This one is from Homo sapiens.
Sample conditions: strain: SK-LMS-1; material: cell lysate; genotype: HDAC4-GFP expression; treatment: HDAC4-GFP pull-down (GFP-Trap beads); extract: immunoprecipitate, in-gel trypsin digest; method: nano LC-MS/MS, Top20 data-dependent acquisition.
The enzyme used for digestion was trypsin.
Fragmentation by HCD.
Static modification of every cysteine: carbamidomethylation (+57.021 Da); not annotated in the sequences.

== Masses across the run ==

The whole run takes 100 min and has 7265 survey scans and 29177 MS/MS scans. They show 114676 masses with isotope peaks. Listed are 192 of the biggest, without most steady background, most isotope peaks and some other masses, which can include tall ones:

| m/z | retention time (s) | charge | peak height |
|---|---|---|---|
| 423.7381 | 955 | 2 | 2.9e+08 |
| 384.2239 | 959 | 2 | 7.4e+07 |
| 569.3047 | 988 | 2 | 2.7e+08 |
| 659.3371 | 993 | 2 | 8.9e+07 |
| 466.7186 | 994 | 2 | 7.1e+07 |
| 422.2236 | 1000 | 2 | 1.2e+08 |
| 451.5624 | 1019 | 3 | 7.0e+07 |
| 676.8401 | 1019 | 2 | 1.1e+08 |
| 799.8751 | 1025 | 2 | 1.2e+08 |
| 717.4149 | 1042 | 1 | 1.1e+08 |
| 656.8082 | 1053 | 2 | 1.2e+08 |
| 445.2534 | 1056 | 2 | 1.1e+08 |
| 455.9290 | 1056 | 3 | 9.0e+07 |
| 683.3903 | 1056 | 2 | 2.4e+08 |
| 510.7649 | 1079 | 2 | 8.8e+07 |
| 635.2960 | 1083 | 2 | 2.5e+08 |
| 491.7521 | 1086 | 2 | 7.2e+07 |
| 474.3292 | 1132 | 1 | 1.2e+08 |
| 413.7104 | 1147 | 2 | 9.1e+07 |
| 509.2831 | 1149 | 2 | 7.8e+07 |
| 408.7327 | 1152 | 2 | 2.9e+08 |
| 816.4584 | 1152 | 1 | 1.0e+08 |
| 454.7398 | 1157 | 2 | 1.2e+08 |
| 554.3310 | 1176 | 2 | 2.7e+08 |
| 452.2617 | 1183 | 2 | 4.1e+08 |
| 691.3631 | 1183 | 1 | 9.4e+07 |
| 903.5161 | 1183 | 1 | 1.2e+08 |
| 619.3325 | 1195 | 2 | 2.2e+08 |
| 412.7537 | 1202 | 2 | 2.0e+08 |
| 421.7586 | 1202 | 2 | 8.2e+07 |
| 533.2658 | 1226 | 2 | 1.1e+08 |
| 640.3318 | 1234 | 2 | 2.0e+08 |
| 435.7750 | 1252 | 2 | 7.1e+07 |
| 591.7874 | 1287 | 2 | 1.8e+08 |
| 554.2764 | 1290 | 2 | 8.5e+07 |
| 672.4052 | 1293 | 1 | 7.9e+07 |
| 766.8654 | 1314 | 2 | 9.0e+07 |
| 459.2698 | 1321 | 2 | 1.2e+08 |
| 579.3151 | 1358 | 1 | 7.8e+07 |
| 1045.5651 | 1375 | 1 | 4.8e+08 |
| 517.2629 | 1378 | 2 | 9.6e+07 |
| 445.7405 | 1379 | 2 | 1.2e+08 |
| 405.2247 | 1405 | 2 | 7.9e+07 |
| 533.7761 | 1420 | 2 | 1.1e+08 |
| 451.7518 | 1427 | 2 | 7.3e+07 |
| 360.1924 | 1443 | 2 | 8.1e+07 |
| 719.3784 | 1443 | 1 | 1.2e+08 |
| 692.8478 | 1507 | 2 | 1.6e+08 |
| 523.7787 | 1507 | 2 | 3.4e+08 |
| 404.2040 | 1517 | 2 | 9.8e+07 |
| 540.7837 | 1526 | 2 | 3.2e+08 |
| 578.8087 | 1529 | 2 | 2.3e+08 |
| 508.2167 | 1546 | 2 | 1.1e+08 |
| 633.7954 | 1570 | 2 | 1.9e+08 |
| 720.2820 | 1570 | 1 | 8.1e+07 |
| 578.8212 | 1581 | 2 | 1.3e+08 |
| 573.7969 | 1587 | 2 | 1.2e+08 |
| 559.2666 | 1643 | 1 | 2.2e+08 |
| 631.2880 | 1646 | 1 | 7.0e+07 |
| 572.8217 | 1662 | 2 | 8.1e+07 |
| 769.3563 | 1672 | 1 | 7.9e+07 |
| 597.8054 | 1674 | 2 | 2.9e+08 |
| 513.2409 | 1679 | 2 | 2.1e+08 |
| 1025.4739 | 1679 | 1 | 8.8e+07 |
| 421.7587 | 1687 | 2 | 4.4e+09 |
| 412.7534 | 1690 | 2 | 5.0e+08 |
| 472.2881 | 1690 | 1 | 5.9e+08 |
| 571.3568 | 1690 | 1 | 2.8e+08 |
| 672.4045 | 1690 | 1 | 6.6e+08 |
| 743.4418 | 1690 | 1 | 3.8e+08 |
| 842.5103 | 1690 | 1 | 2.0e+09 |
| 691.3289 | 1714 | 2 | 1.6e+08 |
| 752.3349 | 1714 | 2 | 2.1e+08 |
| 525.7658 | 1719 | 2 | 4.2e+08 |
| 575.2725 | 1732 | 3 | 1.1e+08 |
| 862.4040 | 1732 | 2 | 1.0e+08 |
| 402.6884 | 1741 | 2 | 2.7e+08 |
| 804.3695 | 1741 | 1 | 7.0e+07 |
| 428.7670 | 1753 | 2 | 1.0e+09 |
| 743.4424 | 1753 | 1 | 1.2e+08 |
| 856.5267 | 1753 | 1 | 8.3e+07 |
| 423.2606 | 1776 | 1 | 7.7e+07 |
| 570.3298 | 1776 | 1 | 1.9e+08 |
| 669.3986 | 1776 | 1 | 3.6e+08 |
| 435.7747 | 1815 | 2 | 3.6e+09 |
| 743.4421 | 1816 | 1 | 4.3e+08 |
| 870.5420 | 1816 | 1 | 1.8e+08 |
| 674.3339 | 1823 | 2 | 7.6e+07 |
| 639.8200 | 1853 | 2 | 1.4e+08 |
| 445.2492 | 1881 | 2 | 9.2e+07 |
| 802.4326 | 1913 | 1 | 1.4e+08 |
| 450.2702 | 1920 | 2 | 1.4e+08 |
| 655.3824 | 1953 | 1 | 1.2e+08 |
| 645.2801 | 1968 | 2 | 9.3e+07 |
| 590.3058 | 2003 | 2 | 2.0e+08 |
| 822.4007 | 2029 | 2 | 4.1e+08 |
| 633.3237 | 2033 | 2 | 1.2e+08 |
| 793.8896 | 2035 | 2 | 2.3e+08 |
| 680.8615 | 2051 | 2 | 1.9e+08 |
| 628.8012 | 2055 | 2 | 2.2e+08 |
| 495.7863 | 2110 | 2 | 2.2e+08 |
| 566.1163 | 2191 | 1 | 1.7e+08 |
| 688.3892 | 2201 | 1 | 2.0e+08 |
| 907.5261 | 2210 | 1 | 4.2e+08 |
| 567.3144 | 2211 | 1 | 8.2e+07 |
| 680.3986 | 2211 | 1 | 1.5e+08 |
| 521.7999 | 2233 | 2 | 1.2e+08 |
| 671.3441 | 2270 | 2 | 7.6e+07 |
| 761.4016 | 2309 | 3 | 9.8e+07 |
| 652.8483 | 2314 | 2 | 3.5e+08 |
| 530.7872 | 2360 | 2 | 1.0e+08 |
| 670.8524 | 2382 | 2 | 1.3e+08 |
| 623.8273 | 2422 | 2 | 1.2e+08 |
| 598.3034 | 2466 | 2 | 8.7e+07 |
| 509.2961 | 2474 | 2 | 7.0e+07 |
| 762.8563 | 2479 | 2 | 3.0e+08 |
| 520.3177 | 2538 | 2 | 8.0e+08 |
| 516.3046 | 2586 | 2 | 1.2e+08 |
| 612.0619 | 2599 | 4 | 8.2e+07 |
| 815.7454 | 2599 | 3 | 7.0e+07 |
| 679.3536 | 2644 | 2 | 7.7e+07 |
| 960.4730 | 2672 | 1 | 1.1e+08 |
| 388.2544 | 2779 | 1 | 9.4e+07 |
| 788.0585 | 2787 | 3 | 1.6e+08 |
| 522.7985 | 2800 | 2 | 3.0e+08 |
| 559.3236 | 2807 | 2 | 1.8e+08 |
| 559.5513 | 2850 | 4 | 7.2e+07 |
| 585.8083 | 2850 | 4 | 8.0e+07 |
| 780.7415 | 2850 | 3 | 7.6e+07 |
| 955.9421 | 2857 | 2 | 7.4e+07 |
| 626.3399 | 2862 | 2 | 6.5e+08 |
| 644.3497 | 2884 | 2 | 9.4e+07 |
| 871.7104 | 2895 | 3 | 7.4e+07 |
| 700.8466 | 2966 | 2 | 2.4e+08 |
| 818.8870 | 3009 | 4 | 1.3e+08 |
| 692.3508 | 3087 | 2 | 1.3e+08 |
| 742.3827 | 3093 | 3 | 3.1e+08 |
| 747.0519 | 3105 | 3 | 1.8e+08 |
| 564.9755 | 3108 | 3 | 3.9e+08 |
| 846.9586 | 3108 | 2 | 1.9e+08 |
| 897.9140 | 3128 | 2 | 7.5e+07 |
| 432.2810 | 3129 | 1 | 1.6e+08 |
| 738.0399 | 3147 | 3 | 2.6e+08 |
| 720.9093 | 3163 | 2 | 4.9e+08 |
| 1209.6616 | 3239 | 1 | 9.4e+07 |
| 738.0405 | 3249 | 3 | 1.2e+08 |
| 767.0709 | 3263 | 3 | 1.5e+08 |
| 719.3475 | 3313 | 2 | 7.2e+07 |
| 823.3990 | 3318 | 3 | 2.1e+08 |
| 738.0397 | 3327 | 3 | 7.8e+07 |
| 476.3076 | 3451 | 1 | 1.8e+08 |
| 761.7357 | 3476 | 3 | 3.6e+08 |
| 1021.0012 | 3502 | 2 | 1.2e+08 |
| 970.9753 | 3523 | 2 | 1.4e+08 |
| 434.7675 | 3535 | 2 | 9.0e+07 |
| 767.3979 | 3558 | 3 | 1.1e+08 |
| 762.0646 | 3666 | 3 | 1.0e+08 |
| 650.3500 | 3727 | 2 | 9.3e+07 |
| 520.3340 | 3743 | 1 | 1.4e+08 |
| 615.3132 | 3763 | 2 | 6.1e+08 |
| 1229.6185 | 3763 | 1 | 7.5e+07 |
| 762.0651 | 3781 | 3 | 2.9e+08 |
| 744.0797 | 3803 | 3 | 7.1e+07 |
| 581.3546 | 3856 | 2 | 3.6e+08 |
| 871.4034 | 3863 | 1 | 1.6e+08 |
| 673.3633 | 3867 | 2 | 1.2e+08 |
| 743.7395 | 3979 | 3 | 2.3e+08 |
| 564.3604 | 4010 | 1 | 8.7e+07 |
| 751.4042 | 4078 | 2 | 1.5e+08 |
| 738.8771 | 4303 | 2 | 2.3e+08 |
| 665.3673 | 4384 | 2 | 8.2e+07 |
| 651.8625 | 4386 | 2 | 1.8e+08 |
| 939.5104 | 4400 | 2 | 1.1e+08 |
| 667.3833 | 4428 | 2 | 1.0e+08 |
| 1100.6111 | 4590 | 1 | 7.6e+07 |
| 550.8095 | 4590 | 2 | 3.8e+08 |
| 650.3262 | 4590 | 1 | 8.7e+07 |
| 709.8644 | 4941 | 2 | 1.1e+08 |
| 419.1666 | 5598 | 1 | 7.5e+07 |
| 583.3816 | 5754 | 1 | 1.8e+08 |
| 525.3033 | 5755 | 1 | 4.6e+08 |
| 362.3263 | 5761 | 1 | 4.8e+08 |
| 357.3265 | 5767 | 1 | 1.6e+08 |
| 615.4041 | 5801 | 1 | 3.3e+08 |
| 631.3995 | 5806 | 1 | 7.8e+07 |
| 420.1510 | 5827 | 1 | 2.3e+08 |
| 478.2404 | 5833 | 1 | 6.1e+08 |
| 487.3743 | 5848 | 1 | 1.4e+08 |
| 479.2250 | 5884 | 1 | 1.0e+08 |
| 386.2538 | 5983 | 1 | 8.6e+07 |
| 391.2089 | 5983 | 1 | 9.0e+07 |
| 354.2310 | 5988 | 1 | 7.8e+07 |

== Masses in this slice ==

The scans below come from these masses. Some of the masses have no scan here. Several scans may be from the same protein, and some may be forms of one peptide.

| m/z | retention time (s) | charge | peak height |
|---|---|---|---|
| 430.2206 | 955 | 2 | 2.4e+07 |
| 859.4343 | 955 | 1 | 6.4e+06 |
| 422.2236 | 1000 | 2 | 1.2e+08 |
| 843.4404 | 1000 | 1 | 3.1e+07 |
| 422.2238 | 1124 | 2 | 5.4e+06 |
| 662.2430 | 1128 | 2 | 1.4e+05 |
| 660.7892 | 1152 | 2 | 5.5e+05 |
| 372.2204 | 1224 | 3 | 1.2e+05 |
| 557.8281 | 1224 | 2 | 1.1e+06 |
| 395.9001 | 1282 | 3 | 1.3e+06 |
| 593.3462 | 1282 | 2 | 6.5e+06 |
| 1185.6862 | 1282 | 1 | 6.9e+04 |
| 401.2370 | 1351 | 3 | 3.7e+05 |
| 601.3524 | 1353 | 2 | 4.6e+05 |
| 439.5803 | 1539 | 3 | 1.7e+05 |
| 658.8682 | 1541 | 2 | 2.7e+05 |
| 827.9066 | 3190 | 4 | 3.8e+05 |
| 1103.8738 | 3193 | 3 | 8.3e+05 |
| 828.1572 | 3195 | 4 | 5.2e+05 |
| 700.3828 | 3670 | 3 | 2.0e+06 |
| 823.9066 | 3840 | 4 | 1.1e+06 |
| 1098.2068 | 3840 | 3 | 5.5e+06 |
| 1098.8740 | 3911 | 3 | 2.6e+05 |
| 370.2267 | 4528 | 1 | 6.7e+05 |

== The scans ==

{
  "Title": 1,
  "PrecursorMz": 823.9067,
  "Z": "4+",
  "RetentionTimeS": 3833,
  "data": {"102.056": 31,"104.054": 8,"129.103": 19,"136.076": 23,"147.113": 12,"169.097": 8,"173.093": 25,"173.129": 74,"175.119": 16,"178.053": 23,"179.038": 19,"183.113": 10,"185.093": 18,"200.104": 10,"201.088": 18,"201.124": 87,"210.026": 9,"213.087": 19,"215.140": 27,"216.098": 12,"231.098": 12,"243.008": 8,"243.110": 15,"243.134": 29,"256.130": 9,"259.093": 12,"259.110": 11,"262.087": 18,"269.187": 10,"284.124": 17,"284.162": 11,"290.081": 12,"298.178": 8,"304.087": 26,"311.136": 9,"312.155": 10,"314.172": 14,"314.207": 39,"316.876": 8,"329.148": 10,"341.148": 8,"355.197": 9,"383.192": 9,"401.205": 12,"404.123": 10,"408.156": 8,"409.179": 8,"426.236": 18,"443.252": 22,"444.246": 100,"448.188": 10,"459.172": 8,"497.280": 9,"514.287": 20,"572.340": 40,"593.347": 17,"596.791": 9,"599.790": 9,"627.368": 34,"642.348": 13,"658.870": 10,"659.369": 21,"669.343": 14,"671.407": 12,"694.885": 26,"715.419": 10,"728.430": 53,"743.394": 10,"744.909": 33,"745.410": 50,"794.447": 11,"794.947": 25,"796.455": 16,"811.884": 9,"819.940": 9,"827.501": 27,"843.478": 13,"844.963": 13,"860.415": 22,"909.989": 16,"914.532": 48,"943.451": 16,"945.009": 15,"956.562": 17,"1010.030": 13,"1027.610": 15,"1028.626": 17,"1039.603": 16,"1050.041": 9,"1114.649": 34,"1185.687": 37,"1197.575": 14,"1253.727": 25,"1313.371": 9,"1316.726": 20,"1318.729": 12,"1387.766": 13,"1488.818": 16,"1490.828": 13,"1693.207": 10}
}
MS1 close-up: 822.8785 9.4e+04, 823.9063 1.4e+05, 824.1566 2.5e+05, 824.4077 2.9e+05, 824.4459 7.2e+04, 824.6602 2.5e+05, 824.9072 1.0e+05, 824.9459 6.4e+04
Assigned peaks: imm E 102.056; imm M 104.054; y1-H2O 129.103; y1 147.113; internal PA 169.097; internal TA 173.093; a2 173.129; b2-H2O 183.113; internal AQ 200.104; internal EA 201.088; b2 201.124; internal ET-H2O 213.087; internal IE-CO 215.140; internal ET 231.098; internal IE 243.134; internal EE 259.093; internal TC 262.087; internal CE 290.081; internal EAQ-H2O 311.136; internal IEA 314.172; b3 314.207; internal EAQ 329.148; internal AETV 401.205; internal CEN 404.123; y4-H2O 426.236; b4 443.252; y4 444.246; internal EEAE 459.172; b5 514.287; y5 572.340; y12^2 593.347; b6 642.348; y13^2 658.870; y6 671.407; y7 728.430; b7 743.394; y15^2 744.909; y15^2 iso1 745.410; y16^2 794.447; y8 827.501; y17^2 844.963; y9 914.532; y19^2 945.009; y10 1027.610; y11 1114.649; y12 1185.687; y13 1316.726; y14 1387.766; y15 1488.818
Candidates, best first:
1. SLIEAQTCENEEAETVTAMASLSVGVKPAEK [99%]

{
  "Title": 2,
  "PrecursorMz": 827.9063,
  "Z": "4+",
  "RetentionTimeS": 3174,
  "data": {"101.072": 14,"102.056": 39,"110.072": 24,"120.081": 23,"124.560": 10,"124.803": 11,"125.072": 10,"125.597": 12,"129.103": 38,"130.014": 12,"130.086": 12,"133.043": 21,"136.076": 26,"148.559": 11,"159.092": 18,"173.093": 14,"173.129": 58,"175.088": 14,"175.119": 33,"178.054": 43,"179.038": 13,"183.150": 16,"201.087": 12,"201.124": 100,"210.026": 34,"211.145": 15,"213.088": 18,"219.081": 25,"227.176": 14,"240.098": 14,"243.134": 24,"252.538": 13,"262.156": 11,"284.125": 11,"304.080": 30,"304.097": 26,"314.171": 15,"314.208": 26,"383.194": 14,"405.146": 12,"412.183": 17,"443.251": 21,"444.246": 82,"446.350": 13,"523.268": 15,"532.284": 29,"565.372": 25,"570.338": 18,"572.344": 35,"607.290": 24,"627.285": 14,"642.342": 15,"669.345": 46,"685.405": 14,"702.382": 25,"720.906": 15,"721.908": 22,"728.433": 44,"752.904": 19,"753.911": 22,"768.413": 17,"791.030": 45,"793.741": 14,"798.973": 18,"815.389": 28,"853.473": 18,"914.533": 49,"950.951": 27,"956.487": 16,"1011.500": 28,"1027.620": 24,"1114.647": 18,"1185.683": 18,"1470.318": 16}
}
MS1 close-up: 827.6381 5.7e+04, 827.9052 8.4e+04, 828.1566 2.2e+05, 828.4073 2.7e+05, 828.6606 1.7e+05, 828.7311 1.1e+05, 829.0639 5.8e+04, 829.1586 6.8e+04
Compared with scan 1, the neutral mass is about 16.00 Da heavier. Recurring here: scan 1's b6, y4, y5, y7, y9, y10, y11 and y12. Moved by the same mass, divided by the ion's charge: that scan's y15^2 to 752.904.
Assigned peaks: imm Q 101.072; imm E 102.056; y1-H2O 129.103; y1-NH3 130.086; imm C(cam) 133.043; a2 173.129; b2 201.124; internal IEA 314.171; b3 314.208; b4 443.251; y4 444.246; y5 572.344; b6 642.342; y14^2 702.382; y15-CH4SO^2 720.906; y7 728.433; y15^2 752.904; y9 914.533; y10 1027.620; y11 1114.647; y12 1185.683
Candidates, best first:
1. SLIEAQTCENEEAETVTAM(+15.99)ASLSVGVKPAEK [90%]

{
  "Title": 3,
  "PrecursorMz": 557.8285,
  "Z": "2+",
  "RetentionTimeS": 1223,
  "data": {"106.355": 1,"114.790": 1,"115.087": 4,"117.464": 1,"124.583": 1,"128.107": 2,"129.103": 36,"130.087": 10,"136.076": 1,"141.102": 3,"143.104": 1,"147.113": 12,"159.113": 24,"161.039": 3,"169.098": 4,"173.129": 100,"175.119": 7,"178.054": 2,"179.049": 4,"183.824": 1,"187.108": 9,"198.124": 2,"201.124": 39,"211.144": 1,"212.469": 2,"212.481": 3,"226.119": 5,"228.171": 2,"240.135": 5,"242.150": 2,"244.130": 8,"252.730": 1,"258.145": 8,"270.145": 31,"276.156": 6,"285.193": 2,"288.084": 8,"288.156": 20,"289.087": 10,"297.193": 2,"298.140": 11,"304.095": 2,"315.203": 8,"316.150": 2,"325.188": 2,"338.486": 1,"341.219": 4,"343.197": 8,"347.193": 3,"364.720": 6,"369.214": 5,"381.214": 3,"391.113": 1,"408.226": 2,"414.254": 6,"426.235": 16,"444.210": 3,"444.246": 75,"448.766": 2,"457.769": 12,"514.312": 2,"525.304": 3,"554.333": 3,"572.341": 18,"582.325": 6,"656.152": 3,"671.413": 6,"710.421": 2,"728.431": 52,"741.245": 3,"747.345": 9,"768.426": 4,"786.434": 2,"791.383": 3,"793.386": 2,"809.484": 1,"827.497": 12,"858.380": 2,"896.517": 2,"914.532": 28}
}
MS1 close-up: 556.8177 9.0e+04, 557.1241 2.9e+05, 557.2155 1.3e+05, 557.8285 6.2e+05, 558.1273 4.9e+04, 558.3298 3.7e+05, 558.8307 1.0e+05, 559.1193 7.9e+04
Relative to scan 1, this peptide measures about 2177.96 Da lighter. The peaks in common include that scan's b2, y1, y5, y7, y8 and y9.
Assigned peaks: y1-H2O 129.103; y1-NH3 130.087; internal PA-CO 141.102; y1 147.113; internal SV-CO 159.113; internal PA 169.098; a2 173.129; internal SV 187.108; b2 201.124; internal SVG-H2O 226.119; internal VK 228.171; internal SVG 244.130; y2-H2O 258.145; b3-H2O 270.145; y2 276.156; internal GVK 285.193; b3 288.156; internal KPA 297.193; internal PAE 298.140; internal SVGV 343.197; y3 347.193; y7^2 364.720; b4-H2O 369.214; y8^2 414.254; b5-H2O 426.235; b5 444.246; y9-H2O^2 448.766; y9^2 457.769; y10^2 514.312; b6-H2O 525.304; y5-H2O 554.333; y5 572.341; b7 671.413; y7-H2O 710.421; y7 728.431; y8-H2O 809.484; y8 827.497; y9-H2O 896.517; y9 914.532
Candidates, best first:
1. SLSVGVKPAEK [99%]

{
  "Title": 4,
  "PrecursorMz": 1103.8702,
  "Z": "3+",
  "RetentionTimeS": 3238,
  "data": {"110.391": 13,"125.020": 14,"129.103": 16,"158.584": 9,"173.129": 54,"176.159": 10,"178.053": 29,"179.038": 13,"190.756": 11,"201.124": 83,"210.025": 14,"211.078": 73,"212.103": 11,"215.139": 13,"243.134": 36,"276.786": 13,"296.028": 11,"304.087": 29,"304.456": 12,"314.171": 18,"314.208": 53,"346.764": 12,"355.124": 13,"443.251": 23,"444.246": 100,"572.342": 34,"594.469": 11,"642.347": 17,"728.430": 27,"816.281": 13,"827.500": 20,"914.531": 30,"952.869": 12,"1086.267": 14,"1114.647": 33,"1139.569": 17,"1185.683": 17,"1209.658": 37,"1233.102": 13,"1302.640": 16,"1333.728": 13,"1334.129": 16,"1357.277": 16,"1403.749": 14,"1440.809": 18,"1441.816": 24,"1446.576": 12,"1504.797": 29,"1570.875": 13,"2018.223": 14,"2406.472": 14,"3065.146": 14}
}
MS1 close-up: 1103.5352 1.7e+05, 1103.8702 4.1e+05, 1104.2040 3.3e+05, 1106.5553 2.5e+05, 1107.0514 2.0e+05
Assigned peaks: y1-H2O 129.103; a2 173.129; b2 201.124; internal IE-CO 215.139; internal IE 243.134; internal IEA 314.171; b3 314.208; b4 443.251; y4 444.246; y5 572.342; b6 642.347; y7 728.430; y8 827.500; y9 914.531; y11 1114.647; y12 1185.683; y25^2 1334.129; y14 1403.749; y15-CH4SO 1440.809; y15-CH4SO iso1 1441.816; y15 1504.797
Candidates, best first:
1. SLIEAQTCENEEAETVTAM(+15.99)ASLSVGVKPAEK via the M+1 peak [90%]

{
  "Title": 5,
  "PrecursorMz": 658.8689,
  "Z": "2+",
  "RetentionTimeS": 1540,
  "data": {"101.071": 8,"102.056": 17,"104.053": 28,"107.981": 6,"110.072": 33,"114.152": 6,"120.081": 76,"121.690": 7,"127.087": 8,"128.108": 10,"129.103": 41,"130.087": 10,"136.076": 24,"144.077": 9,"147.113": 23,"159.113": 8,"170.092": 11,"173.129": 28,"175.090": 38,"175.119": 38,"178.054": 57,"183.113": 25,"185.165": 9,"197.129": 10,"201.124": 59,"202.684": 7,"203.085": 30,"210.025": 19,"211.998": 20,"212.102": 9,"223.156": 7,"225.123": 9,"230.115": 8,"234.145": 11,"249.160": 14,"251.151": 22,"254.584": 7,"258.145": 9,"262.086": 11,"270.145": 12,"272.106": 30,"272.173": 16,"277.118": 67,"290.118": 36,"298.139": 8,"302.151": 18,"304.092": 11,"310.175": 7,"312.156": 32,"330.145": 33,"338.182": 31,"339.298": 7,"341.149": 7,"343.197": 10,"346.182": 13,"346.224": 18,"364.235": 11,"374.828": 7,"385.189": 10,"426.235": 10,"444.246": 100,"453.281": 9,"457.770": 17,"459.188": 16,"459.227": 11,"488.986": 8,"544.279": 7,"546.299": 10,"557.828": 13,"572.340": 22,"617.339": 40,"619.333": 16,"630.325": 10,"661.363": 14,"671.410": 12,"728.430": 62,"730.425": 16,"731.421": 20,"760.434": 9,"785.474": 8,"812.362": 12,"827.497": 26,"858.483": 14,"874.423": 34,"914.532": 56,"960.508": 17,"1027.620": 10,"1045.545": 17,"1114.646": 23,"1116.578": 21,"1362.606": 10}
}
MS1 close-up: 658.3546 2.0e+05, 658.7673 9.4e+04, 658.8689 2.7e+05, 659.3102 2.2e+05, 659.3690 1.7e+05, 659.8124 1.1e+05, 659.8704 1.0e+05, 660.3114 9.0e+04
Against scan 3, the neutral mass is about 202.08 Da heavier. The peaks in common include scan 3's y1, y5, y7, y8, y9 and y9^2.
Assigned peaks: imm E 102.056; imm M 104.053; y1-H2O 129.103; y1-NH3 130.087; y1 147.113; a2 175.090; b2 203.085; y2-H2O 258.145; b3-H2O 272.106; b3 290.118; internal PAE 298.139; internal SVGV 343.197; b4-H2O 385.189; y4-H2O 426.235; y4 444.246; y9^2 457.770; y11^2 557.828; y5 572.340; y6 671.410; y7 728.430; y8 827.497; y9 914.532; y10 1027.620; y11 1114.646
Candidates, best first:
1. MASLSVGVKPAEK [99%]

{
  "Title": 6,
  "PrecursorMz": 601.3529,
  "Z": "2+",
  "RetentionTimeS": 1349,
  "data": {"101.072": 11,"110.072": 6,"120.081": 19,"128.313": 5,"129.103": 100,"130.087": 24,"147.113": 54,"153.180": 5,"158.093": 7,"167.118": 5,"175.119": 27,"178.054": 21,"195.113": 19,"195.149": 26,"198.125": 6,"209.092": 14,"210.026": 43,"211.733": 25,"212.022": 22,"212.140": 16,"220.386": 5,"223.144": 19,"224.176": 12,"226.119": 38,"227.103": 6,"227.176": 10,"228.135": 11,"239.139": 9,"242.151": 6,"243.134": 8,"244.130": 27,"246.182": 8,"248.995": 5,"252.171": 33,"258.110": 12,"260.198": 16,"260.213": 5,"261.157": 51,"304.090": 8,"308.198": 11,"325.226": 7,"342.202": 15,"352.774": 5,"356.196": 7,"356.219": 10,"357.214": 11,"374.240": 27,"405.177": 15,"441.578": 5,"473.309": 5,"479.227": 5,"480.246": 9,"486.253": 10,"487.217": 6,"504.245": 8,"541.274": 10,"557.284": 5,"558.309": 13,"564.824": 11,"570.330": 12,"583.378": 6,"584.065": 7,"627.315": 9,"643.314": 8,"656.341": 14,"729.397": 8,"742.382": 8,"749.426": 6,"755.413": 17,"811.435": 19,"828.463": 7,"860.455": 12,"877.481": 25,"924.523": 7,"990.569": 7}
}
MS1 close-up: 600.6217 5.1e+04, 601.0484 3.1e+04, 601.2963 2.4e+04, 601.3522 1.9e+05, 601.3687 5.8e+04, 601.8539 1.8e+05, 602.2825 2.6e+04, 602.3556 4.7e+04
Assigned peaks: imm Q 101.072; y1-H2O 129.103; y1-NH3 130.087; y1 147.113; b2-H2O 226.119; b2-NH3 227.103; b2 244.130; y2 261.157; internal DLI 342.202; b6-H2O^2 356.196; b3 357.214; y3 374.240; y4 473.309; b6 729.397; b7-NH3 811.435; b7 828.463; b8-NH3 924.523
Candidates, best first:
1. KDLIQMVLNK [99%]

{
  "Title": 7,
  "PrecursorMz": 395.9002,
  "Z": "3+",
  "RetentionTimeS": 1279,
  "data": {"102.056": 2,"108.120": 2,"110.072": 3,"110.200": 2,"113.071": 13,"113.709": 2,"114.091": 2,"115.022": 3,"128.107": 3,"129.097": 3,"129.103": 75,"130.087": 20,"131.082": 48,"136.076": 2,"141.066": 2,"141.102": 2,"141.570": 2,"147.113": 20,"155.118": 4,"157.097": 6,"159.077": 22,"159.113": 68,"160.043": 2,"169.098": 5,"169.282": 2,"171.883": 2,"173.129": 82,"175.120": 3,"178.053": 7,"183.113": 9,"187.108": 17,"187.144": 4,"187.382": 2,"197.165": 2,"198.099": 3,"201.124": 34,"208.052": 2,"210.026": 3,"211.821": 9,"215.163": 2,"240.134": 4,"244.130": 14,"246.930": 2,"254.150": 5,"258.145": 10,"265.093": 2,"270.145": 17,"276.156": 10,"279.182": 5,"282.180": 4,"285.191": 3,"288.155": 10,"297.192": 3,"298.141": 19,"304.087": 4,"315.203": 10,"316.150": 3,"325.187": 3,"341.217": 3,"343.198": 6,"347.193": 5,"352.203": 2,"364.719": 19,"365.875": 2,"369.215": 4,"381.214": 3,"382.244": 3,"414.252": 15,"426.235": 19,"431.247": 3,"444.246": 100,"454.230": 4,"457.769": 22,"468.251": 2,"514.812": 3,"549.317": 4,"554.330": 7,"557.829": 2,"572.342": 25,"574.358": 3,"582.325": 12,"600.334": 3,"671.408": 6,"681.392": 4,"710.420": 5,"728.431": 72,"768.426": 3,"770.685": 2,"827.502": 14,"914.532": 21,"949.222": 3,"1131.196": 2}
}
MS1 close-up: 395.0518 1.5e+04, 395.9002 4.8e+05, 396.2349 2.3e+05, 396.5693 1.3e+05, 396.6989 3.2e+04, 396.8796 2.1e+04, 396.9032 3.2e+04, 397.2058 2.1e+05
Relative to scan 3, the neutral mass is about 71.04 Da heavier. Shared peaks include that scan's y3, y5, y7, y7^2, y8, y8^2, y9 and y9^2.
Assigned peaks: imm E 102.056; y1-H2O 129.103; y1-NH3 130.087; a2 131.082; b2-H2O 141.066; internal PA-CO 141.102; y1 147.113; internal VG 157.097; b2 159.077; internal SV-CO 159.113; internal PA 169.098; internal SL-CO 173.129; internal SL-H2O 183.113; internal SV 187.108; internal SL 201.124; internal SVG 244.130; b3-H2O 254.150; y2-H2O 258.145; internal SLS-H2O 270.145; y2 276.156; internal GVK 285.191; internal SLS 288.155; internal KPA 297.192; internal PAE 298.141; internal SVGV 343.198; y3 347.193; y7^2 364.719; internal GVKP 382.244; y8^2 414.252; y4-H2O 426.235; y4 444.246; y9^2 457.769; y11-NH3^2 549.317; y5-H2O 554.330; y11^2 557.829; y5 572.342; y6 671.408; y7-H2O 710.420; y7 728.431; y8 827.502; y9 914.532
Candidates, best first:
1. ASLSVGVKPAEK [99%]

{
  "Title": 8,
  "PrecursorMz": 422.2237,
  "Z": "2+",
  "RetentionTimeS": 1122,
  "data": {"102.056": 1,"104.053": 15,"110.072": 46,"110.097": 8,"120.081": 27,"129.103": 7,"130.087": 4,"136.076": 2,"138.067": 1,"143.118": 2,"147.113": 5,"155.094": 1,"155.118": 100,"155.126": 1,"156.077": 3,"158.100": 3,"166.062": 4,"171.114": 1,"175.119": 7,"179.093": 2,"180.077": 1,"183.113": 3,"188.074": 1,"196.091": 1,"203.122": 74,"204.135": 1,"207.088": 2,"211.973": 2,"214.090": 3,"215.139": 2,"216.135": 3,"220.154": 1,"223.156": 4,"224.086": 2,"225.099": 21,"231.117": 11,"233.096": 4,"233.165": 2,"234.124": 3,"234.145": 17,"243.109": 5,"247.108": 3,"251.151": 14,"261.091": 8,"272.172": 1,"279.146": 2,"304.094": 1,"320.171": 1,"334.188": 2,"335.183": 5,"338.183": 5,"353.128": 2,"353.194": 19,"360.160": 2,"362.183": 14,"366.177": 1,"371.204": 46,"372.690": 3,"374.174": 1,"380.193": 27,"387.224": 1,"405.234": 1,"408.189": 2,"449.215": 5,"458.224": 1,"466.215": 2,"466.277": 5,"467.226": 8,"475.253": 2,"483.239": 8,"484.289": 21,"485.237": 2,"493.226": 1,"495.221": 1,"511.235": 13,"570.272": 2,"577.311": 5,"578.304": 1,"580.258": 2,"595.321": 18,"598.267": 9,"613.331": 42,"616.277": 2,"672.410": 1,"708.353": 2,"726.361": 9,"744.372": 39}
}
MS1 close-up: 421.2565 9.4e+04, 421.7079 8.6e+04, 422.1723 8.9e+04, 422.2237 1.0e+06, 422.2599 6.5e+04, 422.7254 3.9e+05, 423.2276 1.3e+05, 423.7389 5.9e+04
Assigned peaks: imm E 102.056; imm M 104.053; imm H 110.072; y1-H2O 129.103; y1-NH3 130.087; y1 147.113; a2 203.122; internal HS-H2O 207.088; y2-H2O 216.135; internal IH-CO 223.156; internal HS 225.099; b2 231.117; internal ME-CO 233.096; y2 234.145; internal IH 251.151; internal ME 261.091; internal IHS-H2O 320.171; internal IHS 338.183; y3-H2O 353.194; b3 360.160; internal EIH-H2O 362.183; y3 371.204; y6^2 372.690; internal MEI 374.174; internal EIH 380.193; y4-H2O 466.277; internal EIHS 467.226; y4 484.289; internal MEIH 511.235; y5-H2O 595.321; y5 613.331; y6-H2O 726.361; y6 744.372
Candidates, best first:
1. VMEIHSK [99%]

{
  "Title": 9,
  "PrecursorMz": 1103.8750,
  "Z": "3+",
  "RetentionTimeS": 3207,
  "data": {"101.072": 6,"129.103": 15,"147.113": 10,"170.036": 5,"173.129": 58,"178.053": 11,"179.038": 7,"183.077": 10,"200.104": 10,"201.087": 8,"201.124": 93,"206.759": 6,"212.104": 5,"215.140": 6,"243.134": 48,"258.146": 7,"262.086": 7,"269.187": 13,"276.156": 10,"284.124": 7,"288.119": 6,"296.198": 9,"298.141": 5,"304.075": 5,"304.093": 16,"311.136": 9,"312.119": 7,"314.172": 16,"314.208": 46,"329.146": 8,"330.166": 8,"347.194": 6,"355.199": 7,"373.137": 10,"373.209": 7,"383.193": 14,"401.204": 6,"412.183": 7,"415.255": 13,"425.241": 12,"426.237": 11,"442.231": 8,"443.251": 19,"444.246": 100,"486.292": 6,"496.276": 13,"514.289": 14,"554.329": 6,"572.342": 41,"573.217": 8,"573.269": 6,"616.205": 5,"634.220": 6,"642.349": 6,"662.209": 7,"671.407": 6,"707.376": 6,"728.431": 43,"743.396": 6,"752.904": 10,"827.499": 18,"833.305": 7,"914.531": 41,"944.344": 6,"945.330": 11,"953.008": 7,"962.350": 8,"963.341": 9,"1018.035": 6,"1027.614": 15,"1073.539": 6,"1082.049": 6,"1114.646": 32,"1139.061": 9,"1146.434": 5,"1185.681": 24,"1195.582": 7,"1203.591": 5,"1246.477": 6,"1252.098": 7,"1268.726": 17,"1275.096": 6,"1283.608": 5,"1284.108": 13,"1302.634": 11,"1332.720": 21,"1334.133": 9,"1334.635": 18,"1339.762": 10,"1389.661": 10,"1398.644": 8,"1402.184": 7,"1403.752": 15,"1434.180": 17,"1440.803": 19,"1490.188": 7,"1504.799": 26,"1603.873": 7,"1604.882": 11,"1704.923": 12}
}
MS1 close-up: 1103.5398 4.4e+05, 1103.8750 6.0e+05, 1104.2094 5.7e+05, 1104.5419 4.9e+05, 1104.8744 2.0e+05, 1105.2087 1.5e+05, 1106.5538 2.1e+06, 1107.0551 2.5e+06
Assigned peaks: imm Q 101.072; y1-H2O 129.103; y1 147.113; a2 173.129; internal EA-H2O 183.077; internal AQ 200.104; internal EA 201.087; b2 201.124; internal IE-CO 215.140; internal IE 243.134; y2-H2O 258.146; internal TC 262.086; y2 276.156; b3-H2O 296.198; internal PAE 298.141; internal EAQ-H2O 311.136; internal IEA 314.172; b3 314.208; internal EAQ 329.146; y3-NH3 330.166; y3 347.194; internal ENE 373.137; internal TVTA 373.209; internal AETV 401.204; a4 415.255; b4-H2O 425.241; y4-H2O 426.237; internal IEAQ 442.231; b4 443.251; y4 444.246; a5 486.292; b5-H2O 496.276; b5 514.289; y5-H2O 554.329; y5 572.342; b6 642.349; y6 671.407; y7 728.431; b7 743.396; y15^2 752.904; y8 827.499; y9 914.531; y19^2 953.008; y10 1027.614; y21-NH3^2 1073.539; y21^2 1082.049; y11 1114.646; y22^2 1139.061; y12 1185.681; y23^2 1203.591; y13-CH4SO 1268.726; y24-NH3^2 1275.096; y24^2 1283.608; y24^2 iso1 1284.108; y13 1332.720; y25^2 1334.133; y25^2 iso1 1334.635; y14-CH4SO 1339.762; y14 1403.752; y15-CH4SO 1440.803; y15 1504.799; y16 1603.873; y16 iso1 1604.882; y17 1704.923
Candidates, best first:
1. SLIEAQTCENEEAETVTAM(+15.99)ASLSVGVKPAEK via the M+1 peak [98%]

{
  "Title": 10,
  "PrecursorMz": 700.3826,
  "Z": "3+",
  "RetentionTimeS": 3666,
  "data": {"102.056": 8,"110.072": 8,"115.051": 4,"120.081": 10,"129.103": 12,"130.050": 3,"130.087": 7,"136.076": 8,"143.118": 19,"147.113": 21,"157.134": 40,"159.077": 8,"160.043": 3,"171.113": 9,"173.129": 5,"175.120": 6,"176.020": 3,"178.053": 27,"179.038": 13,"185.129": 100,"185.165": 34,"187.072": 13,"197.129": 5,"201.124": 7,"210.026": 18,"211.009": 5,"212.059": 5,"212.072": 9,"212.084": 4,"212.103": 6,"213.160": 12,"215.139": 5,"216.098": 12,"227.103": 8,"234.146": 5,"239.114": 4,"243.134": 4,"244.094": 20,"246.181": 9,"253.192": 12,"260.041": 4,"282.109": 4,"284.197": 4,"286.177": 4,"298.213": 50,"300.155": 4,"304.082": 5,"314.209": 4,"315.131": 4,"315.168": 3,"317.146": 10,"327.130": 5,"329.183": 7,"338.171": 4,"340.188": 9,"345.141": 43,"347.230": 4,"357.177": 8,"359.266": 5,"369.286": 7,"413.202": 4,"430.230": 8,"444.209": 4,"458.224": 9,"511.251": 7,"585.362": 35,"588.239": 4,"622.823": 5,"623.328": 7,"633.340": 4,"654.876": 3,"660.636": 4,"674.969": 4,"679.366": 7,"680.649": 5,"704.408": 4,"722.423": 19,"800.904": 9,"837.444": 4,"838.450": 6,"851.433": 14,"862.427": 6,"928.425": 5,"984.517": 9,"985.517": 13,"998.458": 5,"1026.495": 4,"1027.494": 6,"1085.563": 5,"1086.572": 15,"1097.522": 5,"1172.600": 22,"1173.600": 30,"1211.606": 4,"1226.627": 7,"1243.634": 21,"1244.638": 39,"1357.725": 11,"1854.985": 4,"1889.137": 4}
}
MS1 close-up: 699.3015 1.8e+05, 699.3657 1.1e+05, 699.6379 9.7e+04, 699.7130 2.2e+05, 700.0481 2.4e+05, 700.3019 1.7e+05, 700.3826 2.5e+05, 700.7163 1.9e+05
Assigned peaks: -
Candidates, best first: no reliable match

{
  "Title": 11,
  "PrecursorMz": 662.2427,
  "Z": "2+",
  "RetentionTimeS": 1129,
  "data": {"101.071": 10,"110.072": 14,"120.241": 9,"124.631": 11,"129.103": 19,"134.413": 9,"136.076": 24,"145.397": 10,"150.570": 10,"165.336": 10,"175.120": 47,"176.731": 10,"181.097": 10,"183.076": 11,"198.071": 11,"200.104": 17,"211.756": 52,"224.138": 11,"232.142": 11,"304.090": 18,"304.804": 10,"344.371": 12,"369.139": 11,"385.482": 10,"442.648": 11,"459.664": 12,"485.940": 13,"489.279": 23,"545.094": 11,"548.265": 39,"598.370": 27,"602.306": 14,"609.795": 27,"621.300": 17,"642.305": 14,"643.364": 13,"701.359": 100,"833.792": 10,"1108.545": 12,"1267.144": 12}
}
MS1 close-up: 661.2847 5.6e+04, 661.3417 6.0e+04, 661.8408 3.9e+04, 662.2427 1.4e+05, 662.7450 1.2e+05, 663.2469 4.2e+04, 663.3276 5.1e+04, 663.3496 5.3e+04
Assigned peaks: -
Candidates, best first: unknown

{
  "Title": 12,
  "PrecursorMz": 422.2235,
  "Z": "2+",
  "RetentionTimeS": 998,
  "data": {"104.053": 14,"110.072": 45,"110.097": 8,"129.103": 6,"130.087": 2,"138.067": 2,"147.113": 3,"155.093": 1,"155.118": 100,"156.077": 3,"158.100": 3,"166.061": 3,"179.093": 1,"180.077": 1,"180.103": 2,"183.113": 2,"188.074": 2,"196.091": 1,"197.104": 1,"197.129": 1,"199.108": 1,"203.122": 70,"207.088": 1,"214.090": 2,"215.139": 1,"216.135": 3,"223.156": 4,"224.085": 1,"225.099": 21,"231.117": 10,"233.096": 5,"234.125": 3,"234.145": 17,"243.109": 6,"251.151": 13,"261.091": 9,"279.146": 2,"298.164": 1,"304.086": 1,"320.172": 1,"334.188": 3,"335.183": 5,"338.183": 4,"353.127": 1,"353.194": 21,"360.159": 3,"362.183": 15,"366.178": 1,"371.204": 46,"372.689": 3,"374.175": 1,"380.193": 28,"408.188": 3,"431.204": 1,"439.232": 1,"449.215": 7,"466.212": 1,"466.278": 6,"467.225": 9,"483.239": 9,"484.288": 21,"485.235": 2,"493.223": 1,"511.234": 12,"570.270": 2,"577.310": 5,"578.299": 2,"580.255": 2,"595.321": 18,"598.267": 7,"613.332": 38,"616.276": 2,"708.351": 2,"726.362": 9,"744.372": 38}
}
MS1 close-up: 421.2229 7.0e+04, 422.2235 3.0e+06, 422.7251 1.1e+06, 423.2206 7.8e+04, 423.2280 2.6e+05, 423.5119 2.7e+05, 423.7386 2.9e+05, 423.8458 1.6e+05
The same precursor as scan 8, but 2 min earlier. Shared peaks include that scan's b3, y1, y2, y3, y4, y5, y6 and y6^2.
Assigned peaks: imm M 104.053; imm H 110.072; y1-H2O 129.103; y1-NH3 130.087; y1 147.113; internal HS-CO 197.104; a2 203.122; internal HS-H2O 207.088; y2-H2O 216.135; internal IH-CO 223.156; internal HS 225.099; b2 231.117; internal ME-CO 233.096; y2 234.145; internal IH 251.151; internal ME 261.091; y5-H2O^2 298.164; internal IHS-H2O 320.172; internal IHS 338.183; y3-H2O 353.194; b3 360.159; internal EIH-H2O 362.183; y3 371.204; y6^2 372.689; internal MEI 374.175; internal EIH 380.193; y4-H2O 466.278; internal EIHS 467.225; y4 484.288; internal MEIH 511.234; y5-H2O 595.321; y5 613.332; y6-H2O 726.362; y6 744.372
Candidates, best first:
1. VMEIHSK [99%]

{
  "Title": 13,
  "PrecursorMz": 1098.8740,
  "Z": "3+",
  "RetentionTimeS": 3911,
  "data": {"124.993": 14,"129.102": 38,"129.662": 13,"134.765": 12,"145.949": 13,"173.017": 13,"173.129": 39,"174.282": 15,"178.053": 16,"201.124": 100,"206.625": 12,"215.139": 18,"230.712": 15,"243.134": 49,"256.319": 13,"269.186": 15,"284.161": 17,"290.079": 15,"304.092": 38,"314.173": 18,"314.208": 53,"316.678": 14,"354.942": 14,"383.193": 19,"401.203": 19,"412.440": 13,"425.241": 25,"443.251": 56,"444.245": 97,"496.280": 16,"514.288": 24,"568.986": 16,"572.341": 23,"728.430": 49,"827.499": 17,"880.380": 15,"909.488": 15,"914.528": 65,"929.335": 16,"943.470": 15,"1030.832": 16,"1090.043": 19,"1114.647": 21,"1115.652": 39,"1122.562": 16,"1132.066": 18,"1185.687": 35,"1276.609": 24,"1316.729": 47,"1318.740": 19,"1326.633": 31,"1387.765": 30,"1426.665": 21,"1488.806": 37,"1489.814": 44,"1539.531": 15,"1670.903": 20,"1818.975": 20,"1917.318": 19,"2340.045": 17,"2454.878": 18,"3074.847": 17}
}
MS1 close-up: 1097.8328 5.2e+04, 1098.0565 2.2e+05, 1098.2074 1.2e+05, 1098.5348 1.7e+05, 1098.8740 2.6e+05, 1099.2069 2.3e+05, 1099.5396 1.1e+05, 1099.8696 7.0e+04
Assigned peaks: y1-H2O 129.102; a2 173.129; b2 201.124; internal IE-CO 215.139; internal IE 243.134; internal CE 290.079; internal IEA 314.173; b3 314.208; internal AETV 401.203; b4-H2O 425.241; b4 443.251; y4 444.245; b5-H2O 496.280; b5 514.288; y5 572.341; y7 728.430; y8 827.499; y18^2 909.488; y9 914.528; y11 1114.647; y11 iso1 1115.652; y22-NH3^2 1122.562; y12 1185.687; y13 1316.729; y14 1387.765; y15 1488.806; y15 iso1 1489.814; y17-H2O 1670.903
Candidates, best first:
1. SLIEAQTCENEEAETVTAMASLSVGVKPAEK via the M+2 peak [90%]
2. SLIEAQTCEN(+0.98)EEAETVTAMASLSVGVKPAEK via the M+1 peak [5%]
Deamidation and a 13C precursor both add about 1 Da.

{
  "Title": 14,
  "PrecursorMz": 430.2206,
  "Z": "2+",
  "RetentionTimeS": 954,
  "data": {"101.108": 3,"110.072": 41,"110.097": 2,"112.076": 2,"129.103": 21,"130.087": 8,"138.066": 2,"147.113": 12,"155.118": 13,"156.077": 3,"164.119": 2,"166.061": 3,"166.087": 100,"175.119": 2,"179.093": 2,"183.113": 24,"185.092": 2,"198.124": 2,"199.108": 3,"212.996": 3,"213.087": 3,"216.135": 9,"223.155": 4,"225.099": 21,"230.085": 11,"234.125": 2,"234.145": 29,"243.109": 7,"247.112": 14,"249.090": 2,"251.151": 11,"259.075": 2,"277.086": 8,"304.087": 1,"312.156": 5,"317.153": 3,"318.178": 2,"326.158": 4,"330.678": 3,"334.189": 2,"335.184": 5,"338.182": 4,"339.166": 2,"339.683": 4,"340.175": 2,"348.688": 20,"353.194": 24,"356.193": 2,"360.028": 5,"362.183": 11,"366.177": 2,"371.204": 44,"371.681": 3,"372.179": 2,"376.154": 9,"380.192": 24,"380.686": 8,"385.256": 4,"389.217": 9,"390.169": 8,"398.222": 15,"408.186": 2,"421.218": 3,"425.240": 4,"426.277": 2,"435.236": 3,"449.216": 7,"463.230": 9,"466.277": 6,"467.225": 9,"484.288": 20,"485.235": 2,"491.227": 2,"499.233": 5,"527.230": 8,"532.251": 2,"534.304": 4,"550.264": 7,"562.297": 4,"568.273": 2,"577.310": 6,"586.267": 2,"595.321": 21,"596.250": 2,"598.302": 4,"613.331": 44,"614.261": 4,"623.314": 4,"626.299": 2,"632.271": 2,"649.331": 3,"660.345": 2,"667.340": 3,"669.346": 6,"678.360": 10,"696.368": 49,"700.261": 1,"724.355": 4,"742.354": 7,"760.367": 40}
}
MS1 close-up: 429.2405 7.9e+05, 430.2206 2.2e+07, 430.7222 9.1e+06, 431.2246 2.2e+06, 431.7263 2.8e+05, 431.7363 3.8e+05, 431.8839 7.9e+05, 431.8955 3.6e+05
Against scan 8, this peptide measures about 15.99 Da heavier. The peaks in common include scan 8's y1, y2, y3, y4 and y5. Shifted by that mass, divided by the ion's charge: scan 8's b2 to 247.112, b3 to 376.154, y6 to 760.367, y6^2 to 380.686.
Assigned peaks: imm K 101.108; imm H 110.072; y1-H2O 129.103; y1-NH3 130.087; y1 147.113; b2-CH4SO 183.113; y2-H2O 216.135; y2 234.145; b2 247.112; b3-CH4SO 312.156; internal IHS 338.182; y6-CH4SO^2 348.688; y3-H2O 353.194; internal EIH-H2O 362.183; y3 371.204; y6-H2O^2 371.681; b3 376.154; internal EIH 380.192; y6^2 380.686; internal M(+15.99)EI 390.169; p-CH4SO^2 398.222; p-H2O^2 421.218; b4-CH4SO 425.240; y4-H2O 466.277; internal EIHS 467.225; y4 484.288; internal M(+15.99)EIH 527.230; b5-CH4SO 562.297; y5-H2O 595.321; a5 598.302; y5 613.331; b5 626.299; b6-CH4SO 649.331; y6-CH4SO 696.368; y6-H2O 742.354; y6 760.367
Candidates, best first:
1. VM(+15.99)EIHSK [99%]

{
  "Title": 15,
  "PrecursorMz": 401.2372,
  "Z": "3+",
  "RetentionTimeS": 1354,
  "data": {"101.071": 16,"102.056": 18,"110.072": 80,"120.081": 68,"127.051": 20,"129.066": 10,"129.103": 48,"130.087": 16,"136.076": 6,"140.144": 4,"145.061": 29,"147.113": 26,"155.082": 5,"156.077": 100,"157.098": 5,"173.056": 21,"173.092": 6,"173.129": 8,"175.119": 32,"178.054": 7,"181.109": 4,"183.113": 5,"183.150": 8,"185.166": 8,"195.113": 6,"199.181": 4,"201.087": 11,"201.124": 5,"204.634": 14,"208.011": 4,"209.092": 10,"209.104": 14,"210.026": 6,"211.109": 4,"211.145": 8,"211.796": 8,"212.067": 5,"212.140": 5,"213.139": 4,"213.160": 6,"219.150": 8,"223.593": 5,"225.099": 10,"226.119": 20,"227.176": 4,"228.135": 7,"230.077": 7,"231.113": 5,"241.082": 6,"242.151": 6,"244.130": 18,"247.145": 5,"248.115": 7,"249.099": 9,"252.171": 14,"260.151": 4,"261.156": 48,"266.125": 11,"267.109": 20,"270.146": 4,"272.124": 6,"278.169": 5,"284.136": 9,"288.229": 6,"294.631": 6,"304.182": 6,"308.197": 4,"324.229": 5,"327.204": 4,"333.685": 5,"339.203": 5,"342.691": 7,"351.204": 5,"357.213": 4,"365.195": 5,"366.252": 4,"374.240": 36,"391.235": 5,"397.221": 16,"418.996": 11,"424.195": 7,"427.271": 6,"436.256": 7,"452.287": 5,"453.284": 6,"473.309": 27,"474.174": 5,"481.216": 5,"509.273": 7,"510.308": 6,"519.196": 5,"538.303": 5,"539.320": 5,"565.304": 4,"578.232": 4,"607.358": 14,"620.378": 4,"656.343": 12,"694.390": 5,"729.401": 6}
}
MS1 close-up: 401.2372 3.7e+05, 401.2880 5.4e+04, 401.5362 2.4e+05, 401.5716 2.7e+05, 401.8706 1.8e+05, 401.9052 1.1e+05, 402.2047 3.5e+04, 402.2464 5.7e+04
The same neutral mass as scan 6, in a different charge state and at about the same time. Shared peaks include scan 6's b2, b3, b6, y1, y2, y3 and y4.
Assigned peaks: imm Q 101.071; y1-H2O 129.103; y1-NH3 130.087; y1 147.113; b2-H2O 226.119; b2 244.130; y2 261.156; b3-H2O 339.203; b3 357.213; y3 374.240; b4-H2O 452.287; y4 473.309; b6 729.401
Candidates, best first:
1. KDLIQMVLNK [99%]

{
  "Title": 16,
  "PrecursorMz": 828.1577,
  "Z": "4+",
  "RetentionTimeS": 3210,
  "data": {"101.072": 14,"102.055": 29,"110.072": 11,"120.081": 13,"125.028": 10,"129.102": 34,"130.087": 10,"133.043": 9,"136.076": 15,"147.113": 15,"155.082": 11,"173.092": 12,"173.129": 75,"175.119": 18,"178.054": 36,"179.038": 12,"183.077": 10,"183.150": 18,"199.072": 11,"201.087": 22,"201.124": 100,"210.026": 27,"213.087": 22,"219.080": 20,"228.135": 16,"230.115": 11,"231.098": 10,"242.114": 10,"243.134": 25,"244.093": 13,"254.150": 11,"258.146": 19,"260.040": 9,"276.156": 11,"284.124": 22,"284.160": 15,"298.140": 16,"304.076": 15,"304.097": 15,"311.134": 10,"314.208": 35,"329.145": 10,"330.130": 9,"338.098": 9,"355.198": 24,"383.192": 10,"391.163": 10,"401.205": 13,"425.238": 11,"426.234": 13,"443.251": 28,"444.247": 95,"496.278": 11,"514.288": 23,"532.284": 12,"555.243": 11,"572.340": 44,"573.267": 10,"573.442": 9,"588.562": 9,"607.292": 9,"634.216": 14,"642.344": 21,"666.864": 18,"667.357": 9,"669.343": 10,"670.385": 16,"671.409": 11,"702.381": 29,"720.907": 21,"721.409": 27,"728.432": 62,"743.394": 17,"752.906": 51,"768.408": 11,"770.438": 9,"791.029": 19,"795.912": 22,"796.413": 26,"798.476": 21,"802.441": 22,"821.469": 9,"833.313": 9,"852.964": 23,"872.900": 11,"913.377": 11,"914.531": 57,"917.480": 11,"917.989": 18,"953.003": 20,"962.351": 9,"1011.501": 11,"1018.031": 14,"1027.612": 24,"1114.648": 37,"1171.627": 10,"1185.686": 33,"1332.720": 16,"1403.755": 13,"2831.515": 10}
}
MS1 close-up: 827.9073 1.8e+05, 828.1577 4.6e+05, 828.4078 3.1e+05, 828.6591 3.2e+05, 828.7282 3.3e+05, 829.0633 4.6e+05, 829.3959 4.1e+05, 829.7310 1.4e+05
Assigned peaks: imm Q 101.072; imm E 102.055; y1-H2O 129.102; y1-NH3 130.087; imm C(cam) 133.043; y1 147.113; internal TA-H2O 155.082; internal TA 173.092; a2 173.129; internal EA-H2O 183.077; internal EA 201.087; b2 201.124; internal ET-H2O 213.087; internal AM(+15.99) 219.080; internal QT 230.115; internal ET 231.098; internal IE 243.134; internal EN 244.093; y2-H2O 258.146; y2 276.156; internal PAE 298.140; internal EAQ-H2O 311.134; b3 314.208; internal EAQ 329.145; internal EEA 330.130; internal TAM(+15.99)A 391.163; internal AETV 401.205; b4-H2O 425.238; y4-H2O 426.234; b4 443.251; y4 444.247; b5-H2O 496.278; b5 514.288; y5 572.340; b6 642.344; y13^2 666.864; y14-CH4SO^2 670.385; y6 671.409; y14^2 702.381; y15-CH4SO^2 720.907; y15-CH4SO^2 iso1 721.409; y7 728.432; b7 743.394; y15^2 752.906; y16-CH4SO^2 770.438; y16^2 802.441; y17^2 852.964; y9 914.531; y18^2 917.480; y18^2 iso1 917.989; y19^2 953.003; y10 1027.612; y11 1114.648; y12 1185.686; y13 1332.720; y14 1403.755
Candidates, best first:
1. SLIEAQTCENEEAETVTAM(+15.99)ASLSVGVKPAEK via the M+1 peak [98%]

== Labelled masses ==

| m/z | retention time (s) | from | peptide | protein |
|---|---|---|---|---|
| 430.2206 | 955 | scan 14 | VM(+15.99)EIHSK | HDAC4 |
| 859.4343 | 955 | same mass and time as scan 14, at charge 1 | VM(+15.99)EIHSK | HDAC4 |
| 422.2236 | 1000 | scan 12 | VMEIHSK | HDAC4 |
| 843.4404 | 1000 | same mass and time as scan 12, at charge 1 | VMEIHSK | HDAC4 |
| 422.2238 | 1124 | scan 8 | VMEIHSK | HDAC4 |
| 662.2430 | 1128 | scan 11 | not assigned | - |
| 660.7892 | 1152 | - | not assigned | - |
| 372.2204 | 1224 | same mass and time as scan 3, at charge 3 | SLSVGVKPAEK | HDAC4 |
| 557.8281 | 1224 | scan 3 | SLSVGVKPAEK | HDAC4 |
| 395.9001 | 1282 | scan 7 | ASLSVGVKPAEK | HDAC4 |
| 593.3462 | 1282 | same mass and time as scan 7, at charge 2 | ASLSVGVKPAEK | HDAC4 |
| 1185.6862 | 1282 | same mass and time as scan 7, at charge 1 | ASLSVGVKPAEK | HDAC4 |
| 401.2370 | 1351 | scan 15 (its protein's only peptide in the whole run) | KDLIQMVLNK | FSIP2 (rests on one peptide) |
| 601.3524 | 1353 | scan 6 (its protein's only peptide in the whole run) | KDLIQMVLNK | FSIP2 (rests on one peptide) |
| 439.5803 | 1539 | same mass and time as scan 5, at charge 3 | MASLSVGVKPAEK | HDAC4 |
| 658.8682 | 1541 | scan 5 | MASLSVGVKPAEK | HDAC4 |
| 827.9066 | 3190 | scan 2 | SLIEAQTCENEEAETVTAM(+15.99)ASLSVGVKPAEK | HDAC4 |
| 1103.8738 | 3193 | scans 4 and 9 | SLIEAQTCENEEAETVTAM(+15.99)ASLSVGVKPAEK via the M+1 peak | HDAC4 |
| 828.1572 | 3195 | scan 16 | SLIEAQTCENEEAETVTAM(+15.99)ASLSVGVKPAEK via the M+1 peak | HDAC4 |
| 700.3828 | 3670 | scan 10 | not assigned | - |
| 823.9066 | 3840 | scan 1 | SLIEAQTCENEEAETVTAMASLSVGVKPAEK | HDAC4 |
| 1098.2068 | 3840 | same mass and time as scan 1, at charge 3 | SLIEAQTCENEEAETVTAMASLSVGVKPAEK | HDAC4 |
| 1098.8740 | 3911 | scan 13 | SLIEAQTCENEEAETVTAMASLSVGVKPAEK via the M+2 peak | HDAC4 |
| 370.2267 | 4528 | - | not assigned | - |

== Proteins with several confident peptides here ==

- Scans 1, 2, 3, 4, 5, 7, 8, 9, 12, 13, 14 and 16: 5 peptides of Histone deacetylase 4 (HDAC4, P56524). These scans cover residues 1020-1026 and 1041-1071 of its 1084 residues.